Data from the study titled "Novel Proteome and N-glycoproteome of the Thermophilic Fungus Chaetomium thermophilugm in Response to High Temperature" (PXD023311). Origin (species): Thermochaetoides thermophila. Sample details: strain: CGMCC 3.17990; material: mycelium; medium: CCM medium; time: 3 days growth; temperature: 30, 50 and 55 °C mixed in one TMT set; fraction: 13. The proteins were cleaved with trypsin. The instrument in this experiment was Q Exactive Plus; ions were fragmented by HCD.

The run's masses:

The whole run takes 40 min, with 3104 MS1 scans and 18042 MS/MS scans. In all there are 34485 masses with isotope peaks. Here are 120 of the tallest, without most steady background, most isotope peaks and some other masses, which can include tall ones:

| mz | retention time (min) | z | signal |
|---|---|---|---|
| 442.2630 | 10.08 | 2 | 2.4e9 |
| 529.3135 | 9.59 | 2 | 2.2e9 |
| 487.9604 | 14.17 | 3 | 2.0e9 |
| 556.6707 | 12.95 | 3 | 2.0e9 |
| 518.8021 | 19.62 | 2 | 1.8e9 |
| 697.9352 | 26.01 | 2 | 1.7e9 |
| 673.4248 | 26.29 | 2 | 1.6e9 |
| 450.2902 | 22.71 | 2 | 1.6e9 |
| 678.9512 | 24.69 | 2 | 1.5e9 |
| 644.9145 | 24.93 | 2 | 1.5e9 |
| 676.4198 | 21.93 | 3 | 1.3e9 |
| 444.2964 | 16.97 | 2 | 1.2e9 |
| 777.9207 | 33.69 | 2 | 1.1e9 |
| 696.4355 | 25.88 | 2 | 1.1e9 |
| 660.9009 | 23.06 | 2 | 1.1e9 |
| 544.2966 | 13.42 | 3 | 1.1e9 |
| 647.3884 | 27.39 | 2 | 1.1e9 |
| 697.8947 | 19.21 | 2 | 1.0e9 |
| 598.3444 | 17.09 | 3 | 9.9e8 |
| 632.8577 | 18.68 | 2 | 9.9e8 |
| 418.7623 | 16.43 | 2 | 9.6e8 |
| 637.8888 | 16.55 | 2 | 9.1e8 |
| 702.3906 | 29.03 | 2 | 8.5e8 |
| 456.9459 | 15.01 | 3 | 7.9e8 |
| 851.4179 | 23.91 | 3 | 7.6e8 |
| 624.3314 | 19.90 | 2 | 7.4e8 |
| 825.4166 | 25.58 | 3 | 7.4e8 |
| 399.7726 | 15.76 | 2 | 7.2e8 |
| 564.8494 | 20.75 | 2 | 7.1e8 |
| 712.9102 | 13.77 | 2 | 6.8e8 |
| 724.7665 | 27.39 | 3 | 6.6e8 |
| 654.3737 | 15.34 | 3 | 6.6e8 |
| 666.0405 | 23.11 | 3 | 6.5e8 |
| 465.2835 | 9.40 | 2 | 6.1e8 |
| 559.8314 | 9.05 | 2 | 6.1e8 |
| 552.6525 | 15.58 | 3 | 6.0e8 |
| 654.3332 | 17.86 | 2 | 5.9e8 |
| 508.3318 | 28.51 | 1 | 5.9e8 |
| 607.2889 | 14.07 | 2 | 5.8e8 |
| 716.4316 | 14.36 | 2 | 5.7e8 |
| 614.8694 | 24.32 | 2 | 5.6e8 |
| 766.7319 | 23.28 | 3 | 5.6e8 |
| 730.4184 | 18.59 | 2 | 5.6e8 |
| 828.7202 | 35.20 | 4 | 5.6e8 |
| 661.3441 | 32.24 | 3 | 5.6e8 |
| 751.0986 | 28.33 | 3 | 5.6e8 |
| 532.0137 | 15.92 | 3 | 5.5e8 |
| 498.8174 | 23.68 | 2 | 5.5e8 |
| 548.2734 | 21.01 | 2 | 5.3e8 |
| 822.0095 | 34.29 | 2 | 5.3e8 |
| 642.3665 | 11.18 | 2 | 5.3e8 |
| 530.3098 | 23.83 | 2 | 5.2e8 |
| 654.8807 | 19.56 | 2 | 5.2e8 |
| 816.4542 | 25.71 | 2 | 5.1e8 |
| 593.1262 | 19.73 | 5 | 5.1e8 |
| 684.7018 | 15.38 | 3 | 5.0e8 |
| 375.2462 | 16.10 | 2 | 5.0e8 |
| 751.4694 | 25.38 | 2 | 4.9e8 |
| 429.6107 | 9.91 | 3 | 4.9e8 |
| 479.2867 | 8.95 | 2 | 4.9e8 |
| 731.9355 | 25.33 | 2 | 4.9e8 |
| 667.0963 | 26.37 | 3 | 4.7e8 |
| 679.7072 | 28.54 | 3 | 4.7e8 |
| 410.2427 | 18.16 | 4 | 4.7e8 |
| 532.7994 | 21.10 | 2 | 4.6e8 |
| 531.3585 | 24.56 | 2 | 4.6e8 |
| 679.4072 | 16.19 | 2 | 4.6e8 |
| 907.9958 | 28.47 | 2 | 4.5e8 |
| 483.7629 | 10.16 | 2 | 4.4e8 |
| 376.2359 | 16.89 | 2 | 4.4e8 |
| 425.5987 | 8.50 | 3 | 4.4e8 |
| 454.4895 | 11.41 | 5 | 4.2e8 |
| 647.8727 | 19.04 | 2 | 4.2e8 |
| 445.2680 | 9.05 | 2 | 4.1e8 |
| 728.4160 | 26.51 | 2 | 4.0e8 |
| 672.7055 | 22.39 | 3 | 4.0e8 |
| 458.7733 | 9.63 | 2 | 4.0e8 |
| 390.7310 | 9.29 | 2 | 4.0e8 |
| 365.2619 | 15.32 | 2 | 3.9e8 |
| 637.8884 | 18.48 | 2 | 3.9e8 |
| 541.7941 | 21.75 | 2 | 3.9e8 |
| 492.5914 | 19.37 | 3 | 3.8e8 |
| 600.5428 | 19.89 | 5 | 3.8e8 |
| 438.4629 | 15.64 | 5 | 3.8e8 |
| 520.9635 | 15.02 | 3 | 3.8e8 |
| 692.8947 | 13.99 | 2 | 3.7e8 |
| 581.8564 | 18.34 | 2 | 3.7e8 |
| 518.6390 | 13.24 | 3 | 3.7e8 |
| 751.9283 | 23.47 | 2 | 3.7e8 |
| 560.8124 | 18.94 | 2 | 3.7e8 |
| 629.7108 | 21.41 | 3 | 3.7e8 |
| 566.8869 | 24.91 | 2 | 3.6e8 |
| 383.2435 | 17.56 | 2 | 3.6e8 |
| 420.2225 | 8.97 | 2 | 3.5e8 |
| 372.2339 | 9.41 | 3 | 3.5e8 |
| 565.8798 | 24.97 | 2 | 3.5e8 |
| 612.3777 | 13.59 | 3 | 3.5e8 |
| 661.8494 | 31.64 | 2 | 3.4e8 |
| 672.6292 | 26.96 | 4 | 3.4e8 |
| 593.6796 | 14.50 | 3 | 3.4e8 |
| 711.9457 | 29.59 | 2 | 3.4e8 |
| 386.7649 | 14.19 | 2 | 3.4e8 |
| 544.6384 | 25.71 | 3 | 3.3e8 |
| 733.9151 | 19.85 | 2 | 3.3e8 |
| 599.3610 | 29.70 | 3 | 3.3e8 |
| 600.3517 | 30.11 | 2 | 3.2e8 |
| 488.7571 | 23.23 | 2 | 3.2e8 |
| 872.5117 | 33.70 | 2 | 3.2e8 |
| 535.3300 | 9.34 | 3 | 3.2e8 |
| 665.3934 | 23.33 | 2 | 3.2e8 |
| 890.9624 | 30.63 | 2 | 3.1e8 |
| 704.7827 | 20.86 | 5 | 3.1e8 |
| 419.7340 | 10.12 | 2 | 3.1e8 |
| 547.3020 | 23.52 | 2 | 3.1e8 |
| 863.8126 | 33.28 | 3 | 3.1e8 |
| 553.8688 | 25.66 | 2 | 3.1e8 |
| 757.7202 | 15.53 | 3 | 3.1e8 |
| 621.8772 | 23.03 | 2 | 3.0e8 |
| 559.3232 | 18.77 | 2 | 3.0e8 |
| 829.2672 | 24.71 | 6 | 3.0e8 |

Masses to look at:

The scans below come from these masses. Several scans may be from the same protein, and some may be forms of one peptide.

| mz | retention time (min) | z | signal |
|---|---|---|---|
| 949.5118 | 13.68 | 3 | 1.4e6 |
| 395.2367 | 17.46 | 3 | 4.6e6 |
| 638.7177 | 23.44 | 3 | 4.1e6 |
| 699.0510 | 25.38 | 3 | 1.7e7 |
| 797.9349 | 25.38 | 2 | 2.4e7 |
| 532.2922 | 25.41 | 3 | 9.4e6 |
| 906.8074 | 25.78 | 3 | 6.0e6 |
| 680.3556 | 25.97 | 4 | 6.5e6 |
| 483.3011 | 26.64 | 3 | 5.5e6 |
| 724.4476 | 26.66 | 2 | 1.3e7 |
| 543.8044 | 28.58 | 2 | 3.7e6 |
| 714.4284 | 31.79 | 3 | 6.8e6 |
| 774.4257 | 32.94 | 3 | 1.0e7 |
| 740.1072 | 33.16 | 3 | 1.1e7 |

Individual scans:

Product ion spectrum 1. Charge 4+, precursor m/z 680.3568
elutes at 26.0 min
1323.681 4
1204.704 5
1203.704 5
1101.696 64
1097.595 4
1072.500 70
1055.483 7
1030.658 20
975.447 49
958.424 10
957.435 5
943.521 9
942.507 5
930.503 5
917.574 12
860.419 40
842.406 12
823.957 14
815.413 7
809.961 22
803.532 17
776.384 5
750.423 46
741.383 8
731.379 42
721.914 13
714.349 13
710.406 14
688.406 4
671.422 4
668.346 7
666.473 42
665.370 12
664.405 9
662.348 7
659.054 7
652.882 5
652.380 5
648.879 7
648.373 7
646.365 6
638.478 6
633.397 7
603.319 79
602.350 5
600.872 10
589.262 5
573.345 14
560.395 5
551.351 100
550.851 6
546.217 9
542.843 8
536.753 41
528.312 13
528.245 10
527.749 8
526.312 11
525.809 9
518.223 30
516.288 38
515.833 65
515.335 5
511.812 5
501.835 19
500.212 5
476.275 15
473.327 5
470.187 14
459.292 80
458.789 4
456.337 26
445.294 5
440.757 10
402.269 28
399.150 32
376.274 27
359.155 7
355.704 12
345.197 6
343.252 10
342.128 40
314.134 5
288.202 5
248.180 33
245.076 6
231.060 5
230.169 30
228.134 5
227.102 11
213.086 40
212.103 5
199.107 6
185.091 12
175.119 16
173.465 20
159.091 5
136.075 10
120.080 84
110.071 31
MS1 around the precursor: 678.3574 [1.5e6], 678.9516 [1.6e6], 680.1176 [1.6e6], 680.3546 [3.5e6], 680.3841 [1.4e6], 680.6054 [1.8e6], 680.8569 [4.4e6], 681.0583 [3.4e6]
Matched peaks: b8++ (551.351); imm F (120.080); b6++ (459.292); y6 (603.319); y10 (1072.500); b7++ (515.833); b8 (1101.696); y9 (975.447); b12++ (750.423); b4 (666.473); y7 (731.379); y10++ (536.753); y8 (860.419); int. PD (213.086); int. PED (342.128); y5 (516.288); int. PEDG (399.150); imm H (110.071); whole tag (230.169); b5++ (402.269); b2 (456.337); b7 (1030.658); b5 (803.532); y1 (175.119); int. PDEQ (470.187); b13++ (823.957); b11++ (721.914); y7-NH3 (714.349); y8-H2O (842.406); b6 (917.574); int. PD-CO (185.091); int. PE (227.102); b1 (343.252); y10-NH3++ (528.245); b10++ (664.405); int. PEDGF (546.217); y10-H2O++ (527.749); b8-NH3++ (542.843); int. PIHNLA (646.365); int. PE-CO (199.107); a4 (638.478); int. ED (245.076); int. NL (228.134); y9-H2O (957.435); y2 (288.202)
Candidates, best first: {"[TMT6plex]-IIPIHNLAPEDGFPDEQSGGNLR": 0.99}
Source protein: Putative ER to golgi transport protein (CTHT_0017030, G0S2F3, Chaetomium thermophilum)

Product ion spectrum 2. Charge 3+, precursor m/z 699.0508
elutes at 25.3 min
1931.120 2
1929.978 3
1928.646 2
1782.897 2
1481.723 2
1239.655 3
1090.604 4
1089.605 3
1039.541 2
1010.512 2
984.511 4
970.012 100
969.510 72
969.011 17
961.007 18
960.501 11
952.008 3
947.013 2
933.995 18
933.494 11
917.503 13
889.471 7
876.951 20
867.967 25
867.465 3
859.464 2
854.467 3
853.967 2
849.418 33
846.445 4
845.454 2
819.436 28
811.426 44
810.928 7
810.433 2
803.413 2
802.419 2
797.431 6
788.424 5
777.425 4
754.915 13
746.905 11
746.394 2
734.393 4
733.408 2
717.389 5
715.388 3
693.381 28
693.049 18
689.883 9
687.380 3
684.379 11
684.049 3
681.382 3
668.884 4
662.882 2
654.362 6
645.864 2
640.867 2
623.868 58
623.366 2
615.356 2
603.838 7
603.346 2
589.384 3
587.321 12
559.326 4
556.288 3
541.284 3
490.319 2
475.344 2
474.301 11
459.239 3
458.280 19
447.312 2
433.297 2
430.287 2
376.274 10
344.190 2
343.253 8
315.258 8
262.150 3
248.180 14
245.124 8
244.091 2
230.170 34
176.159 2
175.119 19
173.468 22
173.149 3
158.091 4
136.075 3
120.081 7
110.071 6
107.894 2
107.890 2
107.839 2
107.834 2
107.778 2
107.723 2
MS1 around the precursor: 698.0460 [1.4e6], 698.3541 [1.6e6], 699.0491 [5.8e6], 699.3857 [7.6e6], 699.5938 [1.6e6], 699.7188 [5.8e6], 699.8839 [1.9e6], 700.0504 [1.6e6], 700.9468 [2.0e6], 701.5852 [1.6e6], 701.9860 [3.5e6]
Matched peaks: y9++ (623.868); b10++ (811.426); whole tag (230.170); b5 (849.418); precursor-NH3+++ (693.381); y12++ (819.436); b11++ (867.967); y13++ (876.951); b2 (458.280); y1 (175.119); precursor-H2O+++ (693.049); b12++ (917.503); y11++ (754.915); b3 (587.321); b9++ (746.905); y4 (474.301); b8++ (689.883); y2-NH3 (245.124); b1 (343.253); a1 (315.258); b6++ (603.838); y8 (889.471); imm F (120.081); y12-NH3++ (810.928); b7++ (654.362); y7 (788.424); y6 (717.389); y1-NH3 (158.091); b4 (734.393); a3 (559.326); b13-H2O++ (952.008); y2 (262.150); y10++ (681.382); y5 (603.346); int. NE (244.091); y3-NH3 (344.190); b10-H2O++ (802.419); y9-NH3++ (615.356); y12-H2O++ (810.433); a2 (430.287)
Candidates, best first: {"[TMT6plex]-IDEFDK[TMT6plex]TANELVSR": 0.99}
Source protein: MICOS complex subunit MIC60 (CTHT_0073820, G0SHY5, Chaetomium thermophilum)

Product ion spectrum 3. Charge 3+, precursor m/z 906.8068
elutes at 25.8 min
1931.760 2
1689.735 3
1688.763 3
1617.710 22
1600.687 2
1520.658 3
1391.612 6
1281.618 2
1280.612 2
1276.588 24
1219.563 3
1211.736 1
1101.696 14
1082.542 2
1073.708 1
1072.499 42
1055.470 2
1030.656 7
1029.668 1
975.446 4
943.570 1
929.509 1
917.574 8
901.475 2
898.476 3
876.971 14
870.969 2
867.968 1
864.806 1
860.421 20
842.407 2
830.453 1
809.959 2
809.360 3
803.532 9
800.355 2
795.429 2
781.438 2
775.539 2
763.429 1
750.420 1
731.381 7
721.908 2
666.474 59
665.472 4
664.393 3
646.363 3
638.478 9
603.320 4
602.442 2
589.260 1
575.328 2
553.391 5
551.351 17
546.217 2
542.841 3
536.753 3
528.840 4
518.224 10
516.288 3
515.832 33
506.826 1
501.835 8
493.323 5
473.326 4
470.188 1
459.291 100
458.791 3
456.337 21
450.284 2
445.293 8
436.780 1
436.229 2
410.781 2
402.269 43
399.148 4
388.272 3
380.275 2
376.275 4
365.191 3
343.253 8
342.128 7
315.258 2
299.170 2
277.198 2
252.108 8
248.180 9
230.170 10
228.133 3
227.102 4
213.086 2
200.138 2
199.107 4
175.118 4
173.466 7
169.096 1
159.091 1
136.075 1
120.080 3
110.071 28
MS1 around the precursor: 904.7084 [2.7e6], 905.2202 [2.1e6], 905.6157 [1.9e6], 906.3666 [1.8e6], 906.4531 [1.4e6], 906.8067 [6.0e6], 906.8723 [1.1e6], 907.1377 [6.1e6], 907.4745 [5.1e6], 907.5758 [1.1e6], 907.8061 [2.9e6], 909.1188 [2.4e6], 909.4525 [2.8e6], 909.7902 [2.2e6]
The same neutral mass as scan 1, at another charge and at about the same time. Recurring here: that scan's y1, y5, y6, y7, y8, y9, y10 and y10++.
Matched peaks: b6++ (459.291); b4 (666.474); b5++ (402.269); y10 (1072.499); b7++ (515.832); imm H (110.071); y12 (1276.588); y15 (1617.710); b2 (456.337); y8 (860.421); b8++ (551.351); b8 (1101.696); whole tag (230.170); a4 (638.478); b5 (803.532); b6 (917.574); int. HN (252.108); b1 (343.253); y7 (731.381); int. PED (342.128); b7 (1030.656); y13 (1391.612); b3 (553.391); int. PEDG (399.148); y6 (603.320); y1 (175.118); y9 (975.446); int. PE (227.102); int. PE-CO (199.107); y15++ (809.360); imm F (120.080); y10++ (536.753); b8-NH3++ (542.841); y11 (1219.563); int. PIHNLA (646.363); y14 (1520.658); y5 (516.288); b10++ (664.393); int. NL (228.133); int. IHN (365.191); int. PIHNL (575.328); int. PEDGF (546.217); a1 (315.258); y10-NH3 (1055.470); a5 (775.539); int. HNLA (436.229); int. NL-CO (200.138); b6-H2O++ (450.284); y8-H2O (842.407); y15-NH3 (1600.687); int. PD (213.086); b11++ (721.908); int. NLA (299.170); y15-H2O++ (800.355); b7-H2O++ (506.826); b12++ (750.420); int. AP (169.096); int. PDEQ (470.188)
Candidates, best first: {"[TMT6plex]-IIPIHNLAPEDGFPDEQSGGNLR": 0.99}
Source protein: Putative ER to golgi transport protein (CTHT_0017030, G0S2F3, Chaetomium thermophilum)

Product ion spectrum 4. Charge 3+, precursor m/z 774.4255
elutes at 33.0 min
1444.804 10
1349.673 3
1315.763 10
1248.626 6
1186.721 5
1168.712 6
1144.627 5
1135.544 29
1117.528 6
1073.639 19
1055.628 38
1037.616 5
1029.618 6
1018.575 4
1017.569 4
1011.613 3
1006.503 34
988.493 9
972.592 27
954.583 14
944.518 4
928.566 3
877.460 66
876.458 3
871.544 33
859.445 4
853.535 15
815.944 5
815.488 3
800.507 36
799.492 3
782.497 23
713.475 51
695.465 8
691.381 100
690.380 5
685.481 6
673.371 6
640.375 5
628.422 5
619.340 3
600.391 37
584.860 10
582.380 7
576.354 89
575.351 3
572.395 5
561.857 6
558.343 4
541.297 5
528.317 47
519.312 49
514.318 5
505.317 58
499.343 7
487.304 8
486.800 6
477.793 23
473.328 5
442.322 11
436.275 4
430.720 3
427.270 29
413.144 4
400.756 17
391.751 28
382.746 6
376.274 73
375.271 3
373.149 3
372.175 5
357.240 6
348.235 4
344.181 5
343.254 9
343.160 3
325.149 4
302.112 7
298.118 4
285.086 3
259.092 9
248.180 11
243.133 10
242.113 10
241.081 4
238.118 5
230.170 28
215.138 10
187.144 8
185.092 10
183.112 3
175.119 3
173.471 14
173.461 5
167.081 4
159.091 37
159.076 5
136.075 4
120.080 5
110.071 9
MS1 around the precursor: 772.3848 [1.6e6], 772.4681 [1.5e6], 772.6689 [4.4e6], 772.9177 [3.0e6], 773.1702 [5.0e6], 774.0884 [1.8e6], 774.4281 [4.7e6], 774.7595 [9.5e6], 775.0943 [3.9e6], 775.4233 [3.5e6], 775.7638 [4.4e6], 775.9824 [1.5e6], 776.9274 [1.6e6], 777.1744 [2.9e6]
Matched peaks: y4 (691.381); y3 (576.354); y1 (376.274); y5 (877.460); y2 (505.317); b5 (713.475); b9-H2O (1055.628); b4 (600.391); imm W (159.091); b6 (800.507); y6 (1006.503); b7 (871.544); y7 (1135.544); whole tag (230.170); b8 (972.592); b6-H2O (782.497); b9 (1073.639); b7-H2O (853.535); b8-H2O (954.583); b2 (442.322); int. LE (243.133); b12 (1444.804); int. TI (215.138); b11 (1315.763); b1 (343.254); int. EE (259.092); y6-H2O (988.493); y2-H2O (487.304); b5-H2O (695.465); int. TI-CO (187.144); b3 (499.343); b4-H2O (582.380); int. WD (302.112); y4-H2O (673.371); y7-H2O (1117.528); y8 (1248.626); b10-H2O (1168.712); a5 (685.481); b10 (1186.721); int. TLE (344.181); a4 (572.395); int. LEE (372.175); int. GT (159.076); int. EE-H2O (241.081); y3-H2O (558.343); y5-H2O (859.445); y9 (1349.673); y5-NH3++ (430.720); int. WDA (373.149)
Candidates, best first: {"[TMT6plex]-LVGTISATTLEEWDAEK[TMT6plex]": 0.99}
Source protein: Large ribosomal subunit protein mL45 (CTHT_0011970, G0S113, Chaetomium thermophilum)

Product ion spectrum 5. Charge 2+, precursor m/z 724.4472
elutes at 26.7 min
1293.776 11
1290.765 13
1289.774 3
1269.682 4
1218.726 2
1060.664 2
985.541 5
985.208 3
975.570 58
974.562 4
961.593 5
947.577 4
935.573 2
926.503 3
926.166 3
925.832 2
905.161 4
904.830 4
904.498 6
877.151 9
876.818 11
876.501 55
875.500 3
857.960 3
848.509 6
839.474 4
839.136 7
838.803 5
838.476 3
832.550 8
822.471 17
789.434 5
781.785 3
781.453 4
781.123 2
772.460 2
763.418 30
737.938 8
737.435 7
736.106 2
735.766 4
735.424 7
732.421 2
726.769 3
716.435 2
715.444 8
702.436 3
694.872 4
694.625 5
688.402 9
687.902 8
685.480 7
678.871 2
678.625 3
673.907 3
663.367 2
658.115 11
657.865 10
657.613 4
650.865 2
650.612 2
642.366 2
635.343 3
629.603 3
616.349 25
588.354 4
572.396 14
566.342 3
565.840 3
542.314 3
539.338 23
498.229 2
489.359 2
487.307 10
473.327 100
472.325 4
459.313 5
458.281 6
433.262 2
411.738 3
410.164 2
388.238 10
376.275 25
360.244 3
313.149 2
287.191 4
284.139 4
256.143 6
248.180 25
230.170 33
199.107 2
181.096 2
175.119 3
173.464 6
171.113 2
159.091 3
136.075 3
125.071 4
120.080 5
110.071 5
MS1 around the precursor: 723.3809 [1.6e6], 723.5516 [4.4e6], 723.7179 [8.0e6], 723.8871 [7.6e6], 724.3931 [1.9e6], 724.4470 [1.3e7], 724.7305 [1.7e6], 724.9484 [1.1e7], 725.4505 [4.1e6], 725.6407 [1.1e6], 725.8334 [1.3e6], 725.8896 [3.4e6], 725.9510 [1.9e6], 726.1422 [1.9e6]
Matched peaks: y2 (473.327); b7 (975.570); b6 (876.501); whole tag (230.170); b5 (763.418); y1 (376.275); b4 (616.349); y3 (572.396); b3 (487.307); b2 (388.238); precursor-H2O++ (715.444); y5 (832.550); y4 (685.480); a5 (735.424); a6 (848.509); imm F (120.080); y6 (961.593); a3 (459.313); a4 (588.354); b1 (287.191); a7 (947.577); a2 (360.244); y7 (1060.664)
Candidates, best first: {"[TMT6plex]-GTVEFLVPK[TMT6plex]": 0.99}
Source protein: Putative ER to golgi transport protein (CTHT_0017030, G0S2F3, Chaetomium thermophilum)

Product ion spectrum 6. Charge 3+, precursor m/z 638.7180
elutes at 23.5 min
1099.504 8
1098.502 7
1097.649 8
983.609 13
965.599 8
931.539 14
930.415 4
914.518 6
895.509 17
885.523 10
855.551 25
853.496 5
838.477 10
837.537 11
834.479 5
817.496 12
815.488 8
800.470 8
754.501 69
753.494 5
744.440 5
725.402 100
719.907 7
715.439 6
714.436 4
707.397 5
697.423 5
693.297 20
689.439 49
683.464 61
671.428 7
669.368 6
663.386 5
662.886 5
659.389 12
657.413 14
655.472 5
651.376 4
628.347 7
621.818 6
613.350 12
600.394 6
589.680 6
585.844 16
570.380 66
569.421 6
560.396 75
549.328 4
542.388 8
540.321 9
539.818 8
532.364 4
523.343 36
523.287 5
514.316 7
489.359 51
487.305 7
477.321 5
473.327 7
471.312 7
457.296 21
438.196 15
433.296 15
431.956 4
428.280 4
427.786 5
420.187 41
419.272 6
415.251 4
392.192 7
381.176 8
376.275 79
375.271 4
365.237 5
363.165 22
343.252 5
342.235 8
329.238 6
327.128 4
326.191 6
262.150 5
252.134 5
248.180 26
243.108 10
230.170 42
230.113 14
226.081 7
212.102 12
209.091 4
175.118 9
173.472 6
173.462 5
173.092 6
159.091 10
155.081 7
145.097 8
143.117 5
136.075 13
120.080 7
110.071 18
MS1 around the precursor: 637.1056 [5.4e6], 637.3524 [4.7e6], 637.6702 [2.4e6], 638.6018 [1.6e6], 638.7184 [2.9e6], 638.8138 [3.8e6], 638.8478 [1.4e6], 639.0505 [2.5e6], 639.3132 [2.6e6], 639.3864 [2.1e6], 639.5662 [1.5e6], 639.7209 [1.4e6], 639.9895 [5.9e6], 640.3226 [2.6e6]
Matched peaks: y1 (376.275); y3 (560.396); b5 (754.501); b3 (570.380); b4 (683.464); y2 (489.359); y4 (689.439); whole tag (230.170); b6 (855.551); b2 (457.296); y6 (931.539); int. TQ (230.113); b7 (983.609); int. TQ-H2O (212.102); y5 (817.496); b6-H2O (837.537); int. QN (243.108); y5-NH3 (800.470); int. AT-CO (145.097); b8 (1097.649); b7-H2O (965.599); a3 (542.388); int. AT-H2O (155.081); y4-H2O (671.428); b1 (329.238); int. AT (173.092); y6-NH3 (914.518); a4 (655.472)
Candidates, best first: {"[TMT6plex]-VQLLATQNQEALK[TMT6plex]": 0.99}
Source protein: Mitochondrial exoribonuclease II-like protein (CTHT_0059740, G0SEU5, Chaetomium thermophilum)

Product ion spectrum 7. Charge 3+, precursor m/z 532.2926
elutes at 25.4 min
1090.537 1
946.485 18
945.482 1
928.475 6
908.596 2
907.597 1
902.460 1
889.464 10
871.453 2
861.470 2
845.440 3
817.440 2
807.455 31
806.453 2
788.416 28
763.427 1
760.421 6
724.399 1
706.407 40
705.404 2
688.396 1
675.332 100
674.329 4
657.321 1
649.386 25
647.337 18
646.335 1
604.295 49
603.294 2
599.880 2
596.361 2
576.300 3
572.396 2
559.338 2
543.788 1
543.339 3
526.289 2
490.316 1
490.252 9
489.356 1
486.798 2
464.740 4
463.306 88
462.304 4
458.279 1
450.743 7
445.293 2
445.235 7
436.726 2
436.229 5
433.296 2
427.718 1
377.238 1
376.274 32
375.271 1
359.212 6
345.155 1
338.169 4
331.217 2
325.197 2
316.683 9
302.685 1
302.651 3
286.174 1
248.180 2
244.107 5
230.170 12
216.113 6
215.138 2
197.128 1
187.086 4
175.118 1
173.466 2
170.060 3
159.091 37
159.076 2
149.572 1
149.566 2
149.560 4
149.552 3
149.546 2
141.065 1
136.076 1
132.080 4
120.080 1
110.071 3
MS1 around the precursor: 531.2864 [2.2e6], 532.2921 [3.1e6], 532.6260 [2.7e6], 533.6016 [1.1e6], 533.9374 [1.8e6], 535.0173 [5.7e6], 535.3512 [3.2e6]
Matched peaks: b4 (675.332); y2 (463.306); b3 (604.295); y4 (706.407); imm W (159.091); y1 (376.274); y5 (807.455); b5 (788.416); y3 (649.386); b7 (946.485); a4 (647.337); whole tag (230.170); b6 (889.464); y3-NH3++ (316.683); b2 (490.252); b7-H2O (928.475); b1 (359.212); int. GW-CO (216.113); a5 (760.421); int. GW (244.107); a3 (576.300); b6-H2O (871.453); int. TG (159.076); y2-H2O (445.293); int. LT (215.138); y3++ (325.197); a6 (861.470); a1 (331.217); precursor-H2O+++ (526.289); int. ALT (286.174); int. LT-H2O (197.128); int. TGW (345.155); int. TG-H2O (141.065); y4-H2O (688.396); b4-H2O (657.321)
Candidates, best first: {"[TMT6plex]-EMNALTGWSK[TMT6plex]": 0.99}
Source protein: MICOS complex subunit MIC60 (CTHT_0073820, G0SHY5, Chaetomium thermophilum)

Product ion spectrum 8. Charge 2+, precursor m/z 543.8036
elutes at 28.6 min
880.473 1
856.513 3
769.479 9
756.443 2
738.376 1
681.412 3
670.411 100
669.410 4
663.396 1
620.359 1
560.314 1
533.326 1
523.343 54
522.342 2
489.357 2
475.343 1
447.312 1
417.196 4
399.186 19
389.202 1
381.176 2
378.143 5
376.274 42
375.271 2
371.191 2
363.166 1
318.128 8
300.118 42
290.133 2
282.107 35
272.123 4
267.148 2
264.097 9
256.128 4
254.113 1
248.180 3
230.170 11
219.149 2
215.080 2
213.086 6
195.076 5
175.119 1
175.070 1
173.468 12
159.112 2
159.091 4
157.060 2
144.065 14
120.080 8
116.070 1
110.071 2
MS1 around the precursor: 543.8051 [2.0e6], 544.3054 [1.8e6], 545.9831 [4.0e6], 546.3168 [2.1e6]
Matched peaks: y3 (670.411); y2 (523.343); b3-H2O (300.118); y1 (376.274); b4-H2O (399.186); b1 (144.065); whole tag (230.170); y4 (769.479); b3 (318.128); imm F (120.080); b2-H2O (213.086); b4 (417.196); y5 (856.513); a3 (290.133); int. SS-H2O (157.060); a1 (116.070); a4 (389.202); int. SS (175.070)
Candidates, best first: {"[Acetyl]-TSSVFFK[TMT6plex]": 0.99}
Source protein: Putative finger protein (CTHT_0061720, G0SFE1, Chaetomium thermophilum)

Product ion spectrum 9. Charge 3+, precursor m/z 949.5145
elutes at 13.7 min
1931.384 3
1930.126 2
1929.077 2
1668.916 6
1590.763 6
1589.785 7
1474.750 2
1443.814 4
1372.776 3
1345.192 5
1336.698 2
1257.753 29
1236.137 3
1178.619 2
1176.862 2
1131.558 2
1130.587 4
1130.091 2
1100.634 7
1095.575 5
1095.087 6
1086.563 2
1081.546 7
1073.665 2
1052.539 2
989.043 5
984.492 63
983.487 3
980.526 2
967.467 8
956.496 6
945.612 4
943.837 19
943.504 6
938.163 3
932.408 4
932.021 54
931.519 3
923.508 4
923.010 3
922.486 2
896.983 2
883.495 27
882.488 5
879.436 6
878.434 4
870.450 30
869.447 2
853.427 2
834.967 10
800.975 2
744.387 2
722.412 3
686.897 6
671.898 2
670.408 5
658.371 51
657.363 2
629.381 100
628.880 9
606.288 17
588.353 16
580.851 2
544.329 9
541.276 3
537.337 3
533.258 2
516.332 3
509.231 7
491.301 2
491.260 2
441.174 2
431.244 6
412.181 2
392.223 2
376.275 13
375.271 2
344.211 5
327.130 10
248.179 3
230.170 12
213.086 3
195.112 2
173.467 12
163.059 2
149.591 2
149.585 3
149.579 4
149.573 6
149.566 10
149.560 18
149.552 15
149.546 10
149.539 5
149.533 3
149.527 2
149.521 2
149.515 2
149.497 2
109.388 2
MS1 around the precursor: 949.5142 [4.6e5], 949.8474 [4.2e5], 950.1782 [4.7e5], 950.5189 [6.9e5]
Matched peaks: y7++ (629.381); b7 (984.492); y13++ (932.021); b4 (658.371); b6 (870.450); y7 (1257.753); y12++ (883.495); precursor-NH3+++ (943.837); int. PPPQAD (606.288); y3 (588.353); y1 (376.275); whole tag (230.170); y11++ (834.967); int. NPD (327.130); b3 (544.329); b7-NH3 (967.467); int. PPQAD (509.231); b13 (1589.785); b8 (1081.546); precursor-H2O+++ (943.504); b2 (431.244); y16++ (1095.087); y11 (1668.916); a7 (956.496); y8++ (686.897); b1 (344.211); int. PSQK[TMT6plex]PD (882.488); int. PSQK[TMT6plex] (670.408); y14++ (989.043); y13-NH3++ (923.508); y4 (945.612); b17++ 13C (1130.587); y9 (1443.814); int. PD (213.086); y8 (1372.776); a3 (516.332); y9++ (722.412); y13-H2O++ (923.010); y5++ (537.337); b19++ (1236.137); y6++ (580.851); b6-NH3 (853.427); int. PQAD (412.181); int. PPPQA (491.260); y14-NH3++ (980.526); y5 (1073.665); y2 (491.301); y16-NH3++ (1086.563); b17++ (1130.091); b12 (1474.750); int. PP (195.112); int. NPDN (441.174)
Candidates, best first: {"[TMT6plex]-NSLNPDNPPPQADPSQK[TMT6plex]PDK[TMT6plex]": 0.99}
Source protein: Mitochondrial exoribonuclease II-like protein (CTHT_0059740, G0SEU5, Chaetomium thermophilum)

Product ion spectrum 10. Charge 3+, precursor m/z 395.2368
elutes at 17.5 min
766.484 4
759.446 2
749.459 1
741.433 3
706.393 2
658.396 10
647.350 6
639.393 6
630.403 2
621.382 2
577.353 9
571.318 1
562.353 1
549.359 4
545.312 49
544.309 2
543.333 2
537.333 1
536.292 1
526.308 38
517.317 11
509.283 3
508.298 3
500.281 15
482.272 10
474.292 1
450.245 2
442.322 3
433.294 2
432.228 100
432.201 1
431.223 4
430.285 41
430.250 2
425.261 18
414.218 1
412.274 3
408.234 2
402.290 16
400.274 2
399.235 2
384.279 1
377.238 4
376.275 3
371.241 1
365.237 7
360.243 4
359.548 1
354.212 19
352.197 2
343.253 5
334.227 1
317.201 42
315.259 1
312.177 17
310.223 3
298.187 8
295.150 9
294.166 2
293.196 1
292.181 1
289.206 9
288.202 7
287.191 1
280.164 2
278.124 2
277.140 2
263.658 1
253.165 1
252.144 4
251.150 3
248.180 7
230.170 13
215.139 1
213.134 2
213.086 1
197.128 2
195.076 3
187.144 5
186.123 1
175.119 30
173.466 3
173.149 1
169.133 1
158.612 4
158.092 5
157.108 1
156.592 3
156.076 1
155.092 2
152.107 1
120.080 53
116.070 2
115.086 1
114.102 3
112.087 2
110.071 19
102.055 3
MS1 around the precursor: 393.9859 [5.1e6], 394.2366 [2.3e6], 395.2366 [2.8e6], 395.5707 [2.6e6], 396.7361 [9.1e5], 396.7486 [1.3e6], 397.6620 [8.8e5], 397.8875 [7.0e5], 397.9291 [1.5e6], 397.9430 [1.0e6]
Matched peaks: b2 (432.228); b3 (545.312); b1 (317.201); y4 (526.308); y1 (175.119); imm H (110.071); y3 (425.261); y2 (312.177); whole tag (230.170); a3 (517.317); b4 (658.396); y2-NH3 (295.150); a1 (289.206); y5 (639.393); int. LT-CO (187.144); y1-NH3 (158.092); y4-NH3 (509.283); int. LH (251.150); b5-H2O (741.433); y4-H2O (508.298); y2++ (156.592); y3-NH3 (408.234); y5-H2O (621.382); a4 (630.403); imm R-NH3 (112.087); int. TLH (352.197); y3++ (213.134); int. LT-H2O (197.128); b5 (759.446); y2-H2O (294.166); y4++ (263.658); y1-H2O (157.108); b2-H2O (414.218); int. LT (215.139)
Candidates, best first: {"[TMT6plex]-SDLLTLHR": 0.99}
Source protein: Mitochondrial exoribonuclease II-like protein (CTHT_0059740, G0SEU5, Chaetomium thermophilum)

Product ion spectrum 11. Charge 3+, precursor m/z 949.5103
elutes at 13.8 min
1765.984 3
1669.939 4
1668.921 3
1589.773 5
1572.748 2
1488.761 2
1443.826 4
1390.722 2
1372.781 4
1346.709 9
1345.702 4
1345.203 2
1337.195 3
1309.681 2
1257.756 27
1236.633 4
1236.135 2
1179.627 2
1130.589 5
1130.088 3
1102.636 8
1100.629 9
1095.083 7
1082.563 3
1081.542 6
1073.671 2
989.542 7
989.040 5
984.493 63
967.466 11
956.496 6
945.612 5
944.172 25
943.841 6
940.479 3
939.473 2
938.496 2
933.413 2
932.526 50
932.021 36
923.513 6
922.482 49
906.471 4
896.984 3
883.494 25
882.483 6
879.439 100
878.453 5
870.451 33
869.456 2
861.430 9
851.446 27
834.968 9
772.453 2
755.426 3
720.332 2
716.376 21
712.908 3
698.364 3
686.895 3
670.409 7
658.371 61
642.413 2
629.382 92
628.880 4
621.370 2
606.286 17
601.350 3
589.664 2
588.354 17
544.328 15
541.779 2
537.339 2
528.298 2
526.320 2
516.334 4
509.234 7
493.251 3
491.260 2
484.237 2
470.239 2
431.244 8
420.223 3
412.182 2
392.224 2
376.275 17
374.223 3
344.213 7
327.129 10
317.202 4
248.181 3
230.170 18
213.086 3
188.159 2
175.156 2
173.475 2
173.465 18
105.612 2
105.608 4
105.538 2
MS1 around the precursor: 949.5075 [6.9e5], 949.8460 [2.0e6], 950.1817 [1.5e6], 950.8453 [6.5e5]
The same precursor as scan 9 and at about the same time. The peaks in common include scan 9's y8++, y9, y11, y11++, y12++, y13++, y14++ and y16++.
Matched peaks: y7++ (629.382); b7 (984.493); b4 (658.371); y13++ 13C (932.526); y13++ (932.021); b6 (870.451); y7 (1257.756); y12++ (883.494); whole tag (230.170); y3 (588.354); int. PPPQAD (606.286); y1 (376.275); b3 (544.328); b7-NH3 (967.466); int. NPD (327.129); y11++ (834.968); b2 (431.244); y16++ (1095.083); b1 (344.213); int. PSQK[TMT6plex] (670.409); y14++ 13C (989.542); int. PPQAD (509.234); precursor-NH3+++ (943.841); a7 (956.496); int. PSQK[TMT6plex]PD (882.483); y13-NH3++ (923.513); b8 (1081.542); y4 (945.612); b13 (1589.773); b17++ 13C (1130.589); y14++ (989.040); y8 (1372.781); a3 (516.334); b19++ 13C (1236.633); y9 (1443.826); y11 (1668.921); int. PD (213.086); b5 (755.426); y8++ (686.895); int. PPPQ (420.223); b17++ (1130.088); y12 (1765.984); y5++ (537.339); b19++ (1236.135); b3-H2O (526.320); int. PPPQA (491.260); int. PQAD (412.182); y5 (1073.671); b13-NH3 (1572.748)
Candidates, best first: {"[TMT6plex]-NSLNPDNPPPQADPSQK[TMT6plex]PDK[TMT6plex]": 0.99}
Source protein: Mitochondrial exoribonuclease II-like protein (CTHT_0059740, G0SEU5, Chaetomium thermophilum)

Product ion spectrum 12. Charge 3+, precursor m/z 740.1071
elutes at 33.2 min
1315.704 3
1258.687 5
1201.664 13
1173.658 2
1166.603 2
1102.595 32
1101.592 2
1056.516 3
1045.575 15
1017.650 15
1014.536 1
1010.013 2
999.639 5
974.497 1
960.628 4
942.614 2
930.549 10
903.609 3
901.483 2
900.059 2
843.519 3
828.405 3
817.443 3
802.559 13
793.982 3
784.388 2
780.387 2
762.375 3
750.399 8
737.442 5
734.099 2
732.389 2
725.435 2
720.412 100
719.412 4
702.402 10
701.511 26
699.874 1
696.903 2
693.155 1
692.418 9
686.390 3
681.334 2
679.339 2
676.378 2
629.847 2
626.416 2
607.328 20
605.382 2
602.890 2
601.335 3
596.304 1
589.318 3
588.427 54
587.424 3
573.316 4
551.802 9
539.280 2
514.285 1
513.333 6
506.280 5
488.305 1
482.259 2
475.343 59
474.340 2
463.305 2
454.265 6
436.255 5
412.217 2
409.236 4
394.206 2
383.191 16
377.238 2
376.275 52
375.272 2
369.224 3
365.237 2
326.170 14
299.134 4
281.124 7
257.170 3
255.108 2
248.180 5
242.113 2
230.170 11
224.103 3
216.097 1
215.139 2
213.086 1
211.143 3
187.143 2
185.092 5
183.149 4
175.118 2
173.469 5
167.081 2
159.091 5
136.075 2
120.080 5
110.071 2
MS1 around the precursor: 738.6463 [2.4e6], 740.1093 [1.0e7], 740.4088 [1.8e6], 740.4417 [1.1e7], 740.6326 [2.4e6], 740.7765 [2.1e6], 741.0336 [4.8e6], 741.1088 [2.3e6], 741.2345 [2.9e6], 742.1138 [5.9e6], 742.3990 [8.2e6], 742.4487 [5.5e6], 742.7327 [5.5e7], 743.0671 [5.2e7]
Matched peaks: b4 (720.412); y2 (475.343); y3 (588.427); y1 (376.275); b8 (1102.595); y4 (701.511); b3 (607.328); int. PLDG (383.191); y8 (1017.650); b7 (1045.575); int. PLD (326.170); b9 (1201.664); y5 (802.559); whole tag (230.170); b6 (930.549); b4-H2O (702.402); y12-H2O++ (692.418); y8-H2O (999.639); imm F (120.080); b2 (506.280); b10 (1258.687); y7 (960.628); int. IP-CO (183.149); y6 (903.609); int. IP (211.143); b3-H2O (589.318); b11 (1315.704); int. TI (215.139); int. PLDGV (482.259); b1 (377.238); int. PLDGVG (539.280); int. TI-CO (187.143); precursor-H2O+++ (734.099); y7-H2O (942.614); int. GGT (216.097)
Candidates, best first: {"[TMT6plex]-FETIPLDGVGGTTLLVK[TMT6plex]": 0.99}
Source protein: Alpha-1,6-mannosyltransferase-like protein (CTHT_0057910, G0SCP0, Chaetomium thermophilum)

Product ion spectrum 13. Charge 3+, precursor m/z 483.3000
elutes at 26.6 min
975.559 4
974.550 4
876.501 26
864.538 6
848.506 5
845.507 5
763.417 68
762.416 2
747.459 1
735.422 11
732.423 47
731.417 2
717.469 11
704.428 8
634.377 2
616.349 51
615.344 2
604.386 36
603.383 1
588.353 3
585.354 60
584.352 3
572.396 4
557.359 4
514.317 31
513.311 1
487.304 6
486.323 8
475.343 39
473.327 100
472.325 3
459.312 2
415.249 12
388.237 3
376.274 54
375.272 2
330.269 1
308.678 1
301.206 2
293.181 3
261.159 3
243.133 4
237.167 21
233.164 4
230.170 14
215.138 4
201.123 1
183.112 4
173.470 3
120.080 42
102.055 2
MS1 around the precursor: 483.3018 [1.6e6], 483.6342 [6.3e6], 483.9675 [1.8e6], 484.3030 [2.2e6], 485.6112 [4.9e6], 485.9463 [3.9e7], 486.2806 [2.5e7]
Same neutral mass as scan 5, at another charge and at about the same time. Recurring here: scan 5's b2, b3, b4, b5, b6, y1, y2 and y3.
Matched peaks: y2 (473.327); b5 (763.417); y1 (376.274); b4 (616.349); imm F (120.080); b6 (876.501); y2++ (237.167); whole tag (230.170); a5 (735.422); b3 (487.304); a6 (848.506); y3 (572.396); int. FL-CO (233.164); int. TV-H2O (183.112); a4 (588.353); b2 (388.237); int. FL (261.159); imm E (102.055); a3 (459.312); int. TV (201.123)
Candidates, best first: {"[TMT6plex]-GTVEFLVPK[TMT6plex]": 0.99}
Source protein: Putative ER to golgi transport protein (CTHT_0017030, G0S2F3, Chaetomium thermophilum)

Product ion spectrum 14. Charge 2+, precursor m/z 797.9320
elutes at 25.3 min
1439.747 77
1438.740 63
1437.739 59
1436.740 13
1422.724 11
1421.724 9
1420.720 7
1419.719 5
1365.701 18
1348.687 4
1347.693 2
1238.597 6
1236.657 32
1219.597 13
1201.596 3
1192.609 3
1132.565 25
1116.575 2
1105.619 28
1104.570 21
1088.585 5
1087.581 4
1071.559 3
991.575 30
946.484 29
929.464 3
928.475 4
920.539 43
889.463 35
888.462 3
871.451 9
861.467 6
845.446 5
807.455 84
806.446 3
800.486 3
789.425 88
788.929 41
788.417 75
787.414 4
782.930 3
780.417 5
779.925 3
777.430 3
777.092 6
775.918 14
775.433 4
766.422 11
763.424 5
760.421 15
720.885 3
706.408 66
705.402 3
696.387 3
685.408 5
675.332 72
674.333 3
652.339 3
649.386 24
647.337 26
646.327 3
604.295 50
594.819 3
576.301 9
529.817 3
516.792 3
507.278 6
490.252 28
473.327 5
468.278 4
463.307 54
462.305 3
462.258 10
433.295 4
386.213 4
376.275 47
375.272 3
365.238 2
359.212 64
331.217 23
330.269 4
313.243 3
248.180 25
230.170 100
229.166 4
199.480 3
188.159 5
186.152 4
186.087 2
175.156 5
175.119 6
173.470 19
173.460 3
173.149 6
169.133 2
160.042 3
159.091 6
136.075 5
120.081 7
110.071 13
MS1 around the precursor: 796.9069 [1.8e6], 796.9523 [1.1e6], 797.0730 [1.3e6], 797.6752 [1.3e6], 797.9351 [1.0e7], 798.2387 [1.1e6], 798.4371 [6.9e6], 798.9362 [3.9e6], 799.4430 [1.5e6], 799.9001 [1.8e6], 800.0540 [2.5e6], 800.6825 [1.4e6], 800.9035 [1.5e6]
Same neutral mass as scan 7, in a different charge state and at about the same time. Shared peaks include that scan's b5, b6, b7, y1, y2, y3, y4 and y5.
Matched peaks: whole tag (230.170); precursor-NH3++ (789.425); y5 (807.455); b5 (788.417); b4 (675.332); y4 (706.408); b1 (359.212); y2 (463.307); b3 (604.295); y1 (376.275); y6 (920.539); precursor-H2O++ (788.929); b6 (889.463); y9 (1236.657); y7 (991.575); b7 (946.484); b2 (490.252); y8 (1105.619); a4 (647.337); b8 (1132.565); y3 (649.386); a1 (331.217); a8 (1104.570); a5 (760.421); b9 (1219.597); a2 (462.258); a3 (576.301); b6-H2O (871.451); a6 (861.467); imm W (159.091); y8-NH3 (1088.585); b7-H2O (928.475); b7-NH3 (929.464); b9-H2O (1201.596); int. NA (186.087)
Candidates, best first: {"[TMT6plex]-EMNALTGWSK[TMT6plex]": 0.99}
Source protein: MICOS complex subunit MIC60 (CTHT_0073820, G0SHY5, Chaetomium thermophilum)

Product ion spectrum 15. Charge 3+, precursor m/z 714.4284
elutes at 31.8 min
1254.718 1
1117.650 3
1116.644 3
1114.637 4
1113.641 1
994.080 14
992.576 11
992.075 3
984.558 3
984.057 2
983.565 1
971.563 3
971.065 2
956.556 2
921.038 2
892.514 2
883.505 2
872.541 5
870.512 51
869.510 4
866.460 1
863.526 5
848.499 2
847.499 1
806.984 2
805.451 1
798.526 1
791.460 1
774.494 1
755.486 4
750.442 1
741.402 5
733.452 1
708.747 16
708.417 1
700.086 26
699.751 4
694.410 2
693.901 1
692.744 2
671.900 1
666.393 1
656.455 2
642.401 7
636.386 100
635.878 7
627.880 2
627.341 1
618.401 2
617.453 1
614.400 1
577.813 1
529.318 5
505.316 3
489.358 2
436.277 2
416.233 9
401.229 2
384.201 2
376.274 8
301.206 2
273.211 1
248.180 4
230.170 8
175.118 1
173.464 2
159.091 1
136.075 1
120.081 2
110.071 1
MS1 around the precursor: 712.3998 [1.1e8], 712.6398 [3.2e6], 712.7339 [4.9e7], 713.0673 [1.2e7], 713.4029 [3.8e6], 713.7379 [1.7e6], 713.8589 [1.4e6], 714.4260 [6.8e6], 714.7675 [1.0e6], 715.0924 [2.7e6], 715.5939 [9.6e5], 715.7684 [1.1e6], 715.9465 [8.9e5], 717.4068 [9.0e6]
Matched peaks: y9++ (636.386); b6 (870.512); precursor-NH3+++ (708.747); b2 (416.233); y1 (376.274); whole tag (230.170); b4 (642.401); y13++ (863.526); b3 (529.318); b8 (1114.637); b5 (755.486); y2 (505.316); y14++ (921.038); int. PFR (401.229); y3 (618.401); y12++ (806.984); imm F (120.081); b1 (301.206); y6++ (436.277); b14++ (883.505); y5 (774.494); y10++ (693.901); y11++ (750.442); a1 (273.211)
Candidates, best first: {"[TMT6plex]-ADILIDPFRPGVLEK[TMT6plex]": 0.99}
Source protein: Alpha-methylacyl-CoA racemase-like protein (CTHT_0061800, G0SFE9, Chaetomium thermophilum)

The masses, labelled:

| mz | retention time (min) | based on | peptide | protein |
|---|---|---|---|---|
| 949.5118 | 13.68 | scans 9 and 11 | [TMT6plex]-NSLNPDNPPPQADPSQK[TMT6plex]PDK[TMT6plex] | Mitochondrial exoribonuclease II-like protein (G0SEU5) |
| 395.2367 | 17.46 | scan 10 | [TMT6plex]-SDLLTLHR | Mitochondrial exoribonuclease II-like protein (G0SEU5) |
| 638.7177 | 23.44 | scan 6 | [TMT6plex]-VQLLATQNQEALK[TMT6plex] | Mitochondrial exoribonuclease II-like protein (G0SEU5) |
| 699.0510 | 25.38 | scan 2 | [TMT6plex]-IDEFDK[TMT6plex]TANELVSR | MICOS complex subunit MIC60 (G0SHY5) |
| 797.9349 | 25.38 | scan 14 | [TMT6plex]-EMNALTGWSK[TMT6plex] | MICOS complex subunit MIC60 (G0SHY5) |
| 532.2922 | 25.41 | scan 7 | [TMT6plex]-EMNALTGWSK[TMT6plex] | MICOS complex subunit MIC60 (G0SHY5) |
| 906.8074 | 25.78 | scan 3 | [TMT6plex]-IIPIHNLAPEDGFPDEQSGGNLR | Putative ER to golgi transport protein (G0S2F3) |
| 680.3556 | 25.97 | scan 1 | [TMT6plex]-IIPIHNLAPEDGFPDEQSGGNLR | Putative ER to golgi transport protein (G0S2F3) |
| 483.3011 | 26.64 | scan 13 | [TMT6plex]-GTVEFLVPK[TMT6plex] | Putative ER to golgi transport protein (G0S2F3) |
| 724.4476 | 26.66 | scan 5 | [TMT6plex]-GTVEFLVPK[TMT6plex] | Putative ER to golgi transport protein (G0S2F3) |
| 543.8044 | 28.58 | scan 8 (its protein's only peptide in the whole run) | [Acetyl]-TSSVFFK[TMT6plex] | Putative finger protein (G0SFE1) (rests on one peptide) |
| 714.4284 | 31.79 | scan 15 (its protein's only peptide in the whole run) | [TMT6plex]-ADILIDPFRPGVLEK[TMT6plex] | Alpha-methylacyl-CoA racemase-like protein (G0SFE9) (rests on one peptide) |
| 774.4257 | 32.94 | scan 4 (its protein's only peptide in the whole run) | [TMT6plex]-LVGTISATTLEEWDAEK[TMT6plex] | Large ribosomal subunit protein mL45 (G0S113) (rests on one peptide) |
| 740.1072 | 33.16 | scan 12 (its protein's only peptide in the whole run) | [TMT6plex]-FETIPLDGVGGTTLLVK[TMT6plex] | Alpha-1,6-mannosyltransferase-like protein (G0SCP0) (rests on one peptide) |

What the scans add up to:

- Scans 1, 3, 5 and 13: 2 peptides of Putative ER to golgi transport protein (CTHT_0017030, G0S2F3, Chaetomium thermophilum). These scans cover residues 329-337 and 809-831 of its 992 residues.
- Scans 2, 7 and 14: 2 peptides of MICOS complex subunit MIC60 (CTHT_0073820, G0SHY5, Chaetomium thermophilum). These scans cover residues 387-400 and 647-656 of its 693 residues.
- Scans 6, 9, 10 and 11: 3 peptides of Mitochondrial exoribonuclease II-like protein (CTHT_0059740, G0SEU5, Chaetomium thermophilum). These scans cover residues 754-761, 860-872 and 958-977 of its 1126 residues.